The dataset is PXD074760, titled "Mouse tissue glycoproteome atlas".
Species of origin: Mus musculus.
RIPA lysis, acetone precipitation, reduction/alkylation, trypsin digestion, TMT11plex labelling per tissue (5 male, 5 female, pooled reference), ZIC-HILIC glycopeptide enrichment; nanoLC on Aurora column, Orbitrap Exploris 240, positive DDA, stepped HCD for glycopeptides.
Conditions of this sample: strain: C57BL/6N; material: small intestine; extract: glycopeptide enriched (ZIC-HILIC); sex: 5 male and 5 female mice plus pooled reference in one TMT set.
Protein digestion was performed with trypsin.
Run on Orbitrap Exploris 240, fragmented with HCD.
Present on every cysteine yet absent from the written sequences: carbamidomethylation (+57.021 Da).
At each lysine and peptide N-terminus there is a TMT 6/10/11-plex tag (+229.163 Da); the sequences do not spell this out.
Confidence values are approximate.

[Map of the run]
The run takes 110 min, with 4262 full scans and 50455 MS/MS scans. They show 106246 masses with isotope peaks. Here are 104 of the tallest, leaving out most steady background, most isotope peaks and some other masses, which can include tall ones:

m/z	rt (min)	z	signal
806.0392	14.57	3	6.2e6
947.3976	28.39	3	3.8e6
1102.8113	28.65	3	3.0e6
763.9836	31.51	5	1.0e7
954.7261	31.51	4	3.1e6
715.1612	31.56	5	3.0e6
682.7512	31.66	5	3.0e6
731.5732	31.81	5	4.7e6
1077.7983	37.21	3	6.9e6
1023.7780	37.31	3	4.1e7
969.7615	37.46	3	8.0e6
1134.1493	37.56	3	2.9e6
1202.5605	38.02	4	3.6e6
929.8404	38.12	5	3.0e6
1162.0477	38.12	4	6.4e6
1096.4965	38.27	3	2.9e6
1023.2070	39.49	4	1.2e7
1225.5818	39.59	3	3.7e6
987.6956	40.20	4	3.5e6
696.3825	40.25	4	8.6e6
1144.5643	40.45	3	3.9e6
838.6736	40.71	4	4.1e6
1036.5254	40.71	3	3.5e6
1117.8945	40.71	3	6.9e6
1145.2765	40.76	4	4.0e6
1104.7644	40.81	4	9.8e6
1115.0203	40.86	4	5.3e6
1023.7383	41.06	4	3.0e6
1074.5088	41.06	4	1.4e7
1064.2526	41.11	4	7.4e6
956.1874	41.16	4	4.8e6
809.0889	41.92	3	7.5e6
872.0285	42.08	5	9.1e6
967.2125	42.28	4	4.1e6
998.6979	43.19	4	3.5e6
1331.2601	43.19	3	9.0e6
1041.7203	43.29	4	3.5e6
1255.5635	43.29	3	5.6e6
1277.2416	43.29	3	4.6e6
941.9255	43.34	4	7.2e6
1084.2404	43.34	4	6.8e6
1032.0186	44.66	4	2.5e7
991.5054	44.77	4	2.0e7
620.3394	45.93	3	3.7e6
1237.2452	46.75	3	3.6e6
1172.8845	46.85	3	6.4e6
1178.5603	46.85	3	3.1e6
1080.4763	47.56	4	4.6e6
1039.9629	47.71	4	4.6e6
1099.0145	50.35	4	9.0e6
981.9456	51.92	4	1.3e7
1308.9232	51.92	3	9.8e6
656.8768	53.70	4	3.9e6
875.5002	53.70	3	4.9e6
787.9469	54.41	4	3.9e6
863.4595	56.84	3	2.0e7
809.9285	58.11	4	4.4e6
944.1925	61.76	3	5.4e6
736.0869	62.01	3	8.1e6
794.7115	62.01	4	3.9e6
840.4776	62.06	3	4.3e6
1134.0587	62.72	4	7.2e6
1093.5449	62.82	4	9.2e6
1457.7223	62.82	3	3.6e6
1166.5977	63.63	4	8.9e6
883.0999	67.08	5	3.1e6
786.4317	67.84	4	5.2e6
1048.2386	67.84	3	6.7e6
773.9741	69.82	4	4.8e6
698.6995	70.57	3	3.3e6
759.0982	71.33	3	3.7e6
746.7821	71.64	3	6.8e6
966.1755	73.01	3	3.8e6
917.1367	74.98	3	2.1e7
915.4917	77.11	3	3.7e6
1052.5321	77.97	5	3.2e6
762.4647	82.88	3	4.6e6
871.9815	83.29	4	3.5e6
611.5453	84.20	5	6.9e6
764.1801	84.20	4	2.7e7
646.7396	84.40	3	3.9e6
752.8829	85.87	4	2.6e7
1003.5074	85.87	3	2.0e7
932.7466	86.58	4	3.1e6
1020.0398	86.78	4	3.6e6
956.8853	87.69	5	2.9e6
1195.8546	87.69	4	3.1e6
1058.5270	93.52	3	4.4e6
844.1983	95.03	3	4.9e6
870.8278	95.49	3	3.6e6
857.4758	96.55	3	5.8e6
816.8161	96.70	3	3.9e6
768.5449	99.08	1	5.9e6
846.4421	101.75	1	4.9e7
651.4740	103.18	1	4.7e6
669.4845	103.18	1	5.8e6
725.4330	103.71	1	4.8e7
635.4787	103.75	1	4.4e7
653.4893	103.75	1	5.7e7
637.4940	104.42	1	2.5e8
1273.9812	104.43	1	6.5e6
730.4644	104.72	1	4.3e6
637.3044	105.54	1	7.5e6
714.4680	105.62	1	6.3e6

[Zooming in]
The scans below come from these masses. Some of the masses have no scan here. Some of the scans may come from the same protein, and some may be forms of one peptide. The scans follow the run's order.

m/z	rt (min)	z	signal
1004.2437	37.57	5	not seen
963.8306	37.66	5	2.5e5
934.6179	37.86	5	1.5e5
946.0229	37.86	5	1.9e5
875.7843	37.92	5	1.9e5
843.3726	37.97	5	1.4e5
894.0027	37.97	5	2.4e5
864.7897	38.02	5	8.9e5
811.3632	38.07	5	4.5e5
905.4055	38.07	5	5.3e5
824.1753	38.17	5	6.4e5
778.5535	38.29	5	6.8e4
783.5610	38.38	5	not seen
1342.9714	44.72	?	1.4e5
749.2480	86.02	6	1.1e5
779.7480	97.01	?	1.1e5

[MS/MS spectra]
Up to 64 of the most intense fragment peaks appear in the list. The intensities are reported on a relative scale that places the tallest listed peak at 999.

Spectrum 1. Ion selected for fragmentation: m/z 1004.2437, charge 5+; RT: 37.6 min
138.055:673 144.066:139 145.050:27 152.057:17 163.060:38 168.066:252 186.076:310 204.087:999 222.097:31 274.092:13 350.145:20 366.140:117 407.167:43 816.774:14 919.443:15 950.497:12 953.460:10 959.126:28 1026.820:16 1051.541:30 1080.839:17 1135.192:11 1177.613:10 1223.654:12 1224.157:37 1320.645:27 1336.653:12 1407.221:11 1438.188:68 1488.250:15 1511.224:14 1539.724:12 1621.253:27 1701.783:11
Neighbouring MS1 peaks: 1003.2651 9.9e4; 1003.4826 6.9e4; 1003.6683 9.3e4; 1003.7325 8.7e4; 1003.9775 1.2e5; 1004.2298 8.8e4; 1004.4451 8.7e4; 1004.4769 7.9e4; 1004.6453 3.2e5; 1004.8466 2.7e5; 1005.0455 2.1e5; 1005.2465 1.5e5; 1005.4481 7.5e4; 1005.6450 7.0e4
Fragment ions: -
First choice: unidentified

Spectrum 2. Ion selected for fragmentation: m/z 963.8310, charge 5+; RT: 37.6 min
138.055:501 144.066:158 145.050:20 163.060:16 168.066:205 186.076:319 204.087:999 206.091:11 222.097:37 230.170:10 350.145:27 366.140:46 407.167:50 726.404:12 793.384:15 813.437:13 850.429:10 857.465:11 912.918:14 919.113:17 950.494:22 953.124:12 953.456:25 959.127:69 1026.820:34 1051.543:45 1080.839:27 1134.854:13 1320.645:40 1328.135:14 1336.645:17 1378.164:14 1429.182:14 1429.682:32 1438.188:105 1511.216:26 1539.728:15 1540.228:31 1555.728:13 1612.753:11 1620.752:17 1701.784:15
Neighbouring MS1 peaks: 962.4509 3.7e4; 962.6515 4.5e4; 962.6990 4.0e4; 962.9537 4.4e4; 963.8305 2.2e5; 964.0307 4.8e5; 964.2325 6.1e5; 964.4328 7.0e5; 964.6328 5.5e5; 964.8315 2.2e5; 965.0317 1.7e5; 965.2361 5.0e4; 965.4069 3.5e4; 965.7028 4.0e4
Fragment ions: ox HexNAc fragment 138.055, ox HexNAc fragment 144.066, ox HexNAc-2H2O 168.066, ox HexNAc-H2O 186.076, ox HexNAc 204.087, tag ion 230.170, ox HexHexNAc 366.140, internal PGDH 407.167, b4 726.404, b12++ 793.384, b5 813.437, b6 950.494, Y1+++ 959.127, Y2+++ 1026.820, b7 1051.543, Y3+++ 1080.839, Y4+++ 1134.854, b10 1320.645, Y0++ 1336.645, Y1++ 1438.188, Y1+Fuc++ 1511.216, Y2++ 1539.728, Y2++ iso1 1540.228, Y2+Fuc++ 1612.753, Y3++ 1620.752, Y4++ 1701.784
First choice: FTFTSHTPGDHQICLHSNSTR plus an N-glycan near 2143 Da; its composition is open (prob. 0.90)
Source protein: Transmembrane emp24 domain-containing protein 4 (Tmed4, Q8R1V4)

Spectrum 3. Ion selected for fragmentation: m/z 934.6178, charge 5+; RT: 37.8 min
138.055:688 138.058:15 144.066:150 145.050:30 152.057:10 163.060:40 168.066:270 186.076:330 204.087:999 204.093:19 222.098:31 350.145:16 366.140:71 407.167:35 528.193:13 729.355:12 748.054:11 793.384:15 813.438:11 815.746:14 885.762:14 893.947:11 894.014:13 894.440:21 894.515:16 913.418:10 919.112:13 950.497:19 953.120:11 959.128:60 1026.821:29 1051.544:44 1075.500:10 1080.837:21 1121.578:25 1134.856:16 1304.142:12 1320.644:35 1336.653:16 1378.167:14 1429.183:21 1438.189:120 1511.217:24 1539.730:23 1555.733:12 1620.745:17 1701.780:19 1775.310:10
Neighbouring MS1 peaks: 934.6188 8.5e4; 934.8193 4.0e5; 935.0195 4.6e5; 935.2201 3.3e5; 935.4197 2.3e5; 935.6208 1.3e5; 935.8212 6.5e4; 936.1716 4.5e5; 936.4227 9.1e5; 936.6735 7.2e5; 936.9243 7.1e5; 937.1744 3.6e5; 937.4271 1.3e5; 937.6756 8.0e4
Fragment ions: ox HexNAc fragment 138.055, ox HexNAc fragment 144.066, ox HexNAc-2H2O 168.066, ox HexNAc-H2O 186.076, ox HexNAc 204.087, ox HexHexNAc 366.140, internal PGDH 407.167, ox Hex2HexNAc 528.193, b11++ 729.355, b12++ 793.384, b5 813.438, b6 950.497, Y1+++ 959.128, Y2+++ 1026.821, b7 1051.544, Y2+Fuc+++ 1075.500, Y3+++ 1080.837, Y4+++ 1134.856, b10 1320.644, Y0++ 1336.653, Y1++ 1438.189, Y1+Fuc++ 1511.217, Y2++ 1539.730, Y3++ 1620.745, Y4++ 1701.780
First choice: FTFTSHTPGDHQICLHSNSTR, glycosylated (about 1997 Da of glycan, composition uncertain) (prob. 0.90)
Source protein: Transmembrane emp24 domain-containing protein 4 (Tmed4, Q8R1V4)

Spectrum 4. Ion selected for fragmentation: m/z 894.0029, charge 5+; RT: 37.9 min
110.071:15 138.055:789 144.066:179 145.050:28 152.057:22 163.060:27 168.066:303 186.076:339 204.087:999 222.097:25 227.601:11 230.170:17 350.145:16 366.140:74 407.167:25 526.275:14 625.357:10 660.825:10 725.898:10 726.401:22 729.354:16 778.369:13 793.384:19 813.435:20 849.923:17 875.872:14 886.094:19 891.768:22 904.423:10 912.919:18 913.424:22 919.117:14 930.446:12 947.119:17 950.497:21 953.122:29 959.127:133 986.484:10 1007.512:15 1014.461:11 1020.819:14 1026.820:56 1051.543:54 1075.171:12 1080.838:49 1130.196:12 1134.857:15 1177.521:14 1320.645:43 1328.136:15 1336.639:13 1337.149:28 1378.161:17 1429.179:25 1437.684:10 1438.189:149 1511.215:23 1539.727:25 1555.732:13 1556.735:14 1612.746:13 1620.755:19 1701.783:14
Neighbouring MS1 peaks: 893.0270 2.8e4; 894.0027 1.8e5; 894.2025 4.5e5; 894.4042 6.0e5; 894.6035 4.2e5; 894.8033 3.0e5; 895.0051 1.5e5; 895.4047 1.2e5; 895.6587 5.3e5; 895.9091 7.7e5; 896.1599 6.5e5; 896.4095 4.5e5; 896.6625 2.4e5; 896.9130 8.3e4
Fragment ions: immonium H 110.071, ox HexNAc fragment 138.055, ox HexNAc fragment 144.066, ox HexNAc-2H2O 168.066, ox HexNAc-H2O 186.076, ox HexNAc 204.087, tag ion 230.170, ox HexHexNAc 366.140, internal PGDH 407.167, b7++ 526.275, b3 625.357, b10++ 660.825, b4 726.401, b11++ 729.354, b12++ 793.384, b5 813.435, b13++ 849.923, b6 950.497, Y1+++ 959.127, b15++ 986.484, Y2+++ 1026.820, b7 1051.543, Y3+++ 1080.838, Y4+++ 1134.857, b10 1320.645, Y0++ 1336.639, Y0++ iso1 1337.149, Y1++ 1438.189, Y1+Fuc++ 1511.215, Y2++ 1539.727, Y2+Fuc++ 1612.746, Y3++ 1620.755, Y4++ 1701.783
First choice: FTFTSHTPGDHQICLHSNSTR, glycosylated (about 1794 Da of glycan, composition uncertain) (prob. 0.90)
Source protein: Transmembrane emp24 domain-containing protein 4 (Tmed4, Q8R1V4)

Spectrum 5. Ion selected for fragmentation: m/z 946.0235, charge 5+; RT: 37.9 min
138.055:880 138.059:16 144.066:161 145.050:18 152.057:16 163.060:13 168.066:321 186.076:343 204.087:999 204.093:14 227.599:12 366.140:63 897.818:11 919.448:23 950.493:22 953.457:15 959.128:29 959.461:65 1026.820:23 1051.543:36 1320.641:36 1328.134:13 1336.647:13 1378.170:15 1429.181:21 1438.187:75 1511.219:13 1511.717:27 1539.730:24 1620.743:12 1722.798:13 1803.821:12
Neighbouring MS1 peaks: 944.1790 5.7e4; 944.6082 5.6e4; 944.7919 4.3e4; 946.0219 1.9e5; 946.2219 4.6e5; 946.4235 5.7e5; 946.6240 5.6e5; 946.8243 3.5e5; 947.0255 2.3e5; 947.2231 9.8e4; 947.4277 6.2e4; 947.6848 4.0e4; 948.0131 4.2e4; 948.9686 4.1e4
Fragment ions: -
First choice: no peptide assigned

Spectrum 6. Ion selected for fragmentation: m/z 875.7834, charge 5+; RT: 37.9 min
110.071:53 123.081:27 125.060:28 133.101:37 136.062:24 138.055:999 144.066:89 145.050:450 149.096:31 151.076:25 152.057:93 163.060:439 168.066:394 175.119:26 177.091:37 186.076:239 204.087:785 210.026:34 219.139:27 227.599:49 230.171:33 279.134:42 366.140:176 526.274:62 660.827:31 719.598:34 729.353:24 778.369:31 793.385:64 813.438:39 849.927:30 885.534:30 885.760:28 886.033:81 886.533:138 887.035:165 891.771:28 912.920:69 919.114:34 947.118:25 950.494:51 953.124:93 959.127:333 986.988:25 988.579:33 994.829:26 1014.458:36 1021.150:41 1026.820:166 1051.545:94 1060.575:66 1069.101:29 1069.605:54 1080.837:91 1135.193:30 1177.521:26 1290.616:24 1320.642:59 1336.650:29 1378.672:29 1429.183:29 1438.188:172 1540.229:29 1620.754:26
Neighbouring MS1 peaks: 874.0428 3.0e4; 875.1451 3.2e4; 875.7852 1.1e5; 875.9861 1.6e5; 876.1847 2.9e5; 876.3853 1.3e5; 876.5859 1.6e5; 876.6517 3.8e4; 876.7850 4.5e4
Fragment ions: immonium H 110.071, ox HexNAc fragment 138.055, ox HexNAc fragment 144.066, ox HexNAc-2H2O 168.066, y1 175.119, ox HexNAc-H2O 186.076, ox HexNAc 204.087, tag ion 230.171, ox HexHexNAc 366.140, b7++ 526.274, b10++ 660.827, Y1++++ 719.598, b11++ 729.353, b12++ 793.385, b5 813.438, b13++ 849.927, b6 950.494, Y1+++ 959.127, Y2+++ 1026.820, b7 1051.545, Y3+++ 1080.837, b10 1320.642, Y0++ 1336.650, Y1++ 1438.188, Y3++ 1620.754
First choice: FTFTSHTPGDHQICLHSN(+1702.58)STR (prob. 0.90)
Source protein: Transmembrane emp24 domain-containing protein 4 (Tmed4, Q8R1V4)

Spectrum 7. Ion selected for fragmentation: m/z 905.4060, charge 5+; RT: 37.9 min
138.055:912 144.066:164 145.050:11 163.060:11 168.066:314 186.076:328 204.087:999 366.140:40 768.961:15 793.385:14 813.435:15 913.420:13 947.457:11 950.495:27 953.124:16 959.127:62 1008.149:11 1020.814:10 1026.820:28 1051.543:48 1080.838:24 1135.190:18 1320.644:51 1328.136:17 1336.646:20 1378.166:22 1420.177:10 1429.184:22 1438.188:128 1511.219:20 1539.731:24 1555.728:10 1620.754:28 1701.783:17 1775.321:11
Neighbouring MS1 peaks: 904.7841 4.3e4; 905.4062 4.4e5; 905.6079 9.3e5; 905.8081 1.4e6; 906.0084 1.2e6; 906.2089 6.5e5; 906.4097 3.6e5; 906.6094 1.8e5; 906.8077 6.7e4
Fragment ions: ox HexNAc fragment 138.055, ox HexNAc fragment 144.066, ox HexNAc-2H2O 168.066, ox HexNAc-H2O 186.076, ox HexNAc 204.087, ox HexHexNAc 366.140, b12++ 793.385, b5 813.435, b6 950.495, Y1+++ 959.127, Y2+++ 1026.820, b7 1051.543, Y3+++ 1080.838, b10 1320.644, Y0++ 1336.646, Y1++ 1438.188, Y1+Fuc++ 1511.219, Y2++ 1539.731, Y3++ 1620.754, Y4++ 1701.783
First choice: FTFTSHTPGDHQICLHSN(+1850.69)STR (prob. 0.90)
Source protein: Transmembrane emp24 domain-containing protein 4 (Tmed4, Q8R1V4)

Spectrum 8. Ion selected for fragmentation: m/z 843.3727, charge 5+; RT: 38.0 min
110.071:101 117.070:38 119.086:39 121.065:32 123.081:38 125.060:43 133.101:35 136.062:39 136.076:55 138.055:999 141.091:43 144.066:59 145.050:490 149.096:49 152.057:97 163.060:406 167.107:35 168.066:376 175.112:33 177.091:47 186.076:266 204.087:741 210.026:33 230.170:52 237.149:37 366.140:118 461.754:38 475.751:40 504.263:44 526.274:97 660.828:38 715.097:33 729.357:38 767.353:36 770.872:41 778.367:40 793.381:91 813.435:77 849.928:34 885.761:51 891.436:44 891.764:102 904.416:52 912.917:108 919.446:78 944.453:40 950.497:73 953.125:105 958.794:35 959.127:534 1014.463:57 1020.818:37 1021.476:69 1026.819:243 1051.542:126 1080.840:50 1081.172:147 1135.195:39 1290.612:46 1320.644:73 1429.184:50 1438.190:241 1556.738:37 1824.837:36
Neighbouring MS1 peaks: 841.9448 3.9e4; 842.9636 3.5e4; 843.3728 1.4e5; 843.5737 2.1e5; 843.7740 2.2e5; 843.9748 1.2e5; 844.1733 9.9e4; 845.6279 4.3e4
Fragment ions: immonium H 110.071, ox HexNAc fragment 138.055, ox HexNAc fragment 144.066, ox HexNAc-2H2O 168.066, ox HexNAc-H2O 186.076, ox HexNAc 204.087, tag ion 230.170, ox HexHexNAc 366.140, b6++ 475.751, b7++ 526.274, b10++ 660.828, b11++ 729.357, b12++ 793.381, b5 813.435, b13++ 849.928, Y0+++ 891.436, Y0+++ iso1 891.764, b6 950.497, Y1+++ 959.127, Y2+++ 1026.819, b7 1051.542, Y3+++ 1080.840, Y3+++ iso1 1081.172, b10 1320.644, Y1++ 1438.190
First choice: FTFTSHTPGDHQICLHSN(+1540.53)STR (prob. 0.90)
Source protein: Transmembrane emp24 domain-containing protein 4 (Tmed4, Q8R1V4)

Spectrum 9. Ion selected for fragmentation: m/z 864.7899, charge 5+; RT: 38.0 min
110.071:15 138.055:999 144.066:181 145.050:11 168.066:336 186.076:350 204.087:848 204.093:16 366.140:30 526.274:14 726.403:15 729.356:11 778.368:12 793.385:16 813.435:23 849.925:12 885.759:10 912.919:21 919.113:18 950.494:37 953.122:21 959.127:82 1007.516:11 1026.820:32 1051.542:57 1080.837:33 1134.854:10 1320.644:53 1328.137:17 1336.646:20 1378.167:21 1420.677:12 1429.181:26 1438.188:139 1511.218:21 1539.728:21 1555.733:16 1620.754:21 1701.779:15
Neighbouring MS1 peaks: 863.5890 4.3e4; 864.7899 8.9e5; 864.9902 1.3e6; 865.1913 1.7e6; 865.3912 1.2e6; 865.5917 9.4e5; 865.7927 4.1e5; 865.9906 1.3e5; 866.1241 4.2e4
Fragment ions: immonium H 110.071, ox HexNAc fragment 138.055, ox HexNAc fragment 144.066, ox HexNAc-2H2O 168.066, ox HexNAc-H2O 186.076, ox HexNAc 204.087, ox HexHexNAc 366.140, b7++ 526.274, b4 726.403, b11++ 729.356, b12++ 793.385, b5 813.435, b13++ 849.925, b6 950.494, Y1+++ 959.127, Y2+++ 1026.820, b7 1051.542, Y3+++ 1080.837, Y4+++ 1134.854, b10 1320.644, Y0++ 1336.646, Y1++ 1438.188, Y1+Fuc++ 1511.218, Y2++ 1539.728, Y3++ 1620.754, Y4++ 1701.779
First choice: FTFTSHTPGDHQICLHSN(+1647.61)STR (prob. 0.90)
Source protein: Transmembrane emp24 domain-containing protein 4 (Tmed4, Q8R1V4)

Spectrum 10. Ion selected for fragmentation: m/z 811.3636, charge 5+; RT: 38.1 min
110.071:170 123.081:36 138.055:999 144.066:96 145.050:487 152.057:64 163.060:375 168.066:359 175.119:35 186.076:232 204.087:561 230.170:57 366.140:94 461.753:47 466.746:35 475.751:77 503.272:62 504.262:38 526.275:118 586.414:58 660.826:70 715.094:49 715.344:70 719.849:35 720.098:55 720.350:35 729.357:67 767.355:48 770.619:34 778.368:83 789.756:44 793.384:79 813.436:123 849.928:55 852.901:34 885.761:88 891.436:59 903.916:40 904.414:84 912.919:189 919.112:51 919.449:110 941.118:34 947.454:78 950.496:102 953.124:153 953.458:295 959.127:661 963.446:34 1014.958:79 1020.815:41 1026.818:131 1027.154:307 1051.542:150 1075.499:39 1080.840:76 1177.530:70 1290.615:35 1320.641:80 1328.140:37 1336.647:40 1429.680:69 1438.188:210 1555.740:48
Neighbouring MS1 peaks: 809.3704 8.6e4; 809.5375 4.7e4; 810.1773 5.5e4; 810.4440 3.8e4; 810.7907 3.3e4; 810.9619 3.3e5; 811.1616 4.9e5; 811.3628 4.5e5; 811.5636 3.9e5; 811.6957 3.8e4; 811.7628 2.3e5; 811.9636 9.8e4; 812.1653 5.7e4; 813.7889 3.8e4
Fragment ions: immonium H 110.071, ox HexNAc fragment 138.055, ox HexNAc fragment 144.066, ox HexNAc-2H2O 168.066, y1 175.119, ox HexNAc-H2O 186.076, ox HexNAc 204.087, tag ion 230.170, ox HexHexNAc 366.140, b6-H2O++ 466.746, b6++ 475.751, b7++ 526.275, b10++ 660.826, b11-H2O++ 720.350, b11++ 729.357, b12++ 793.384, b5 813.436, b13++ 849.928, y15-H2O++ 852.901, Y0+++ 891.436, b6 950.496, Y1+++ 959.127, Y2+++ 1026.818, Y2+++ iso1 1027.154, b7 1051.542, Y3+++ 1080.840, b10 1320.641, Y0++ 1336.647, Y1++ 1438.188
First choice: FTFTSHTPGDHQICLHSN(+1378.48)STR at M+2 (prob. 0.90)
Source protein: Transmembrane emp24 domain-containing protein 4 (Tmed4, Q8R1V4)

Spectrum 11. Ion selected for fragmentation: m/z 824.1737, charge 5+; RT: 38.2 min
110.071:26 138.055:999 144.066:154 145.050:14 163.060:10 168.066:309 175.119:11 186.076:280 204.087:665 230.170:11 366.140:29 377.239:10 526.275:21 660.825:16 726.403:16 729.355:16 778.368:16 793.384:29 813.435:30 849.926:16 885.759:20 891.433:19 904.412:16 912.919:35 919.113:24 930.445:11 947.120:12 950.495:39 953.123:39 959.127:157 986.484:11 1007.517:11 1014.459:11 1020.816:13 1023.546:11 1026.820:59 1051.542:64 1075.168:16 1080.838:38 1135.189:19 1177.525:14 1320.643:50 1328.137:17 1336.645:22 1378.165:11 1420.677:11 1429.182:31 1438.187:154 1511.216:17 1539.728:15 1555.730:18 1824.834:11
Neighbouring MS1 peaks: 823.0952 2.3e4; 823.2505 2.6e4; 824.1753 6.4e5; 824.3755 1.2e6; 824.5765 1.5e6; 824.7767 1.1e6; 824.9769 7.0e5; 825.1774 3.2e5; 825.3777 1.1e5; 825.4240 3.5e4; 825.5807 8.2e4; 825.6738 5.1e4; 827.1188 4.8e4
Fragment ions: immonium H 110.071, ox HexNAc fragment 138.055, ox HexNAc fragment 144.066, ox HexNAc-2H2O 168.066, y1 175.119, ox HexNAc-H2O 186.076, ox HexNAc 204.087, tag ion 230.170, ox HexHexNAc 366.140, b1 377.239, b7++ 526.275, b10++ 660.825, b4 726.403, b11++ 729.355, b12++ 793.384, b5 813.435, b13++ 849.926, Y0+++ 891.433, b6 950.495, Y1+++ 959.127, b15++ 986.484, a7 1023.546, Y2+++ 1026.820, b7 1051.542, Y3+++ 1080.838, b10 1320.643, Y0++ 1336.645, Y1++ 1438.187, Y1+Fuc++ 1511.216, Y2++ 1539.728
First choice: FTFTSHTPGDHQICLHSN(+1444.53)STR (prob. 0.90)
Source protein: Transmembrane emp24 domain-containing protein 4 (Tmed4, Q8R1V4)

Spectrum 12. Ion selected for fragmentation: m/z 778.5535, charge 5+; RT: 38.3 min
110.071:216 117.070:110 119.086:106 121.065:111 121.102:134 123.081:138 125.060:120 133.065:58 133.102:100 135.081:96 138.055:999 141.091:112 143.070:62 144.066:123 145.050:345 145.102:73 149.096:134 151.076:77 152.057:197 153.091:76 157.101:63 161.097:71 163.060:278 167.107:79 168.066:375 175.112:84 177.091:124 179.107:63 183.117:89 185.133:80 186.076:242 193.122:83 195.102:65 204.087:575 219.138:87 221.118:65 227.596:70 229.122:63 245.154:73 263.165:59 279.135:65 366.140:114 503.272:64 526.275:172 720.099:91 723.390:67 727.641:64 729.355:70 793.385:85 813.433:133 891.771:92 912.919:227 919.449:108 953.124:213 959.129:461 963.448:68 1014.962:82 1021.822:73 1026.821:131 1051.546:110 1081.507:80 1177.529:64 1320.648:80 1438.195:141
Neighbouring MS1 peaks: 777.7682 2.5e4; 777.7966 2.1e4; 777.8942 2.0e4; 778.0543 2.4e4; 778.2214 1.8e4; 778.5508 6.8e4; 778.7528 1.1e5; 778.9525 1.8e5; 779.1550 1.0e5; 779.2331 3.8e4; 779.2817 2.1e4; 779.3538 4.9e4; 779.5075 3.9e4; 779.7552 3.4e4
Fragment ions: immonium H 110.071, ox HexNAc fragment 138.055, ox HexNAc fragment 144.066, ox HexNAc-2H2O 168.066, ox HexNAc-H2O 186.076, ox HexNAc 204.087, ox HexHexNAc 366.140, b7++ 526.275, b11++ 729.355, b12++ 793.385, b5 813.433, Y1+++ 959.129, Y2+++ 1026.821, b7 1051.546, b10 1320.648, Y1++ 1438.195
First choice: FTFTSHTPGDHQICLHSNSTR, glycosylated (about 1216 Da of glycan, composition uncertain) (prob. 0.90)
Source protein: Transmembrane emp24 domain-containing protein 4 (Tmed4, Q8R1V4)

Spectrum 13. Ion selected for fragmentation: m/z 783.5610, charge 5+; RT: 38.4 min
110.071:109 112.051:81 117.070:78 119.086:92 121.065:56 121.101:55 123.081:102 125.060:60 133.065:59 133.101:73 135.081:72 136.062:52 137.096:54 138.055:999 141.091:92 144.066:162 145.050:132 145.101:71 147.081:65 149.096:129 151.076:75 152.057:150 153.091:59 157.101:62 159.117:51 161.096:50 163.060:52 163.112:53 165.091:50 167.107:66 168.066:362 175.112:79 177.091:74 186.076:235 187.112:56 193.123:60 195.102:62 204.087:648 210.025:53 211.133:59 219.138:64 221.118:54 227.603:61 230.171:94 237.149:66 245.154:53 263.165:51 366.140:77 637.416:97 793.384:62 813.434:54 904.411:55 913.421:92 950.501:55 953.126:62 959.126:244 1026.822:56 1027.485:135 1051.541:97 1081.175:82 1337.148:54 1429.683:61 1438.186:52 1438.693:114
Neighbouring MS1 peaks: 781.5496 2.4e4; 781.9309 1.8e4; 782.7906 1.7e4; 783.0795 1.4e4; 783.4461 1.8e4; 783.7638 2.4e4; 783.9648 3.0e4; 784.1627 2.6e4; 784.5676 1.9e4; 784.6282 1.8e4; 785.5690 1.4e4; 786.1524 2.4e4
Fragment ions: immonium H 110.071, ox HexNAc fragment 138.055, ox HexNAc fragment 144.066, ox HexNAc-2H2O 168.066, ox HexNAc-H2O 186.076, ox HexNAc 204.087, tag ion 230.171, ox HexHexNAc 366.140, b12++ 793.384, b5 813.434, b6 950.501, Y1+++ 959.126, Y2+++ 1026.822, b7 1051.541, Y1++ 1438.186, Y1++ iso1 1438.693
First choice: FTFTSHTPGDHQICLHSNSTR, glycosylated (about 1241 Da of glycan, composition uncertain) (prob. 0.90)
Source protein: Transmembrane emp24 domain-containing protein 4 (Tmed4, Q8R1V4)

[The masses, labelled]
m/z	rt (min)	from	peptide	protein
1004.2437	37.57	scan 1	not assigned	-
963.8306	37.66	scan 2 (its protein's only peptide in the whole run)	FTFTSHTPGDHQICLHSNSTR carrying about 2143 Da of N-glycan of unsettled composition	Tmed4 (rests on one peptide)
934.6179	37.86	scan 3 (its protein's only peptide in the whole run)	FTFTSHTPGDHQICLHSNSTR plus an N-glycan near 1997 Da; its composition is open	Tmed4 (rests on one peptide)
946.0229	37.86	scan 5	not assigned	-
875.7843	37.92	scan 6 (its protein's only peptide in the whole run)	FTFTSHTPGDHQICLHSN(+1702.58)STR	Tmed4 (rests on one peptide)
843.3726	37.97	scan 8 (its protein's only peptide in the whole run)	FTFTSHTPGDHQICLHSN(+1540.53)STR	Tmed4 (rests on one peptide)
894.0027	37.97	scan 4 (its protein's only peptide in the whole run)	FTFTSHTPGDHQICLHSNSTR carrying about 1794 Da of N-glycan of unsettled composition	Tmed4 (rests on one peptide)
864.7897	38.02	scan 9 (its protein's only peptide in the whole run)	FTFTSHTPGDHQICLHSN(+1647.61)STR	Tmed4 (rests on one peptide)
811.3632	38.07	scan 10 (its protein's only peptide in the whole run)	FTFTSHTPGDHQICLHSN(+1378.48)STR at M+2	Tmed4 (rests on one peptide)
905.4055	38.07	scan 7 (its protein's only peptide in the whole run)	FTFTSHTPGDHQICLHSN(+1850.69)STR	Tmed4 (rests on one peptide)
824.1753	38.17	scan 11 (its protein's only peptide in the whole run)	FTFTSHTPGDHQICLHSN(+1444.53)STR	Tmed4 (rests on one peptide)
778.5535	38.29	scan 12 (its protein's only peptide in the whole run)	FTFTSHTPGDHQICLHSNSTR with an N-glycan of about 1216 Da, composition not settled	Tmed4 (rests on one peptide)
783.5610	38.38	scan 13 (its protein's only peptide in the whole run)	FTFTSHTPGDHQICLHSNSTR carrying about 1241 Da of N-glycan of unsettled composition	Tmed4 (rests on one peptide)
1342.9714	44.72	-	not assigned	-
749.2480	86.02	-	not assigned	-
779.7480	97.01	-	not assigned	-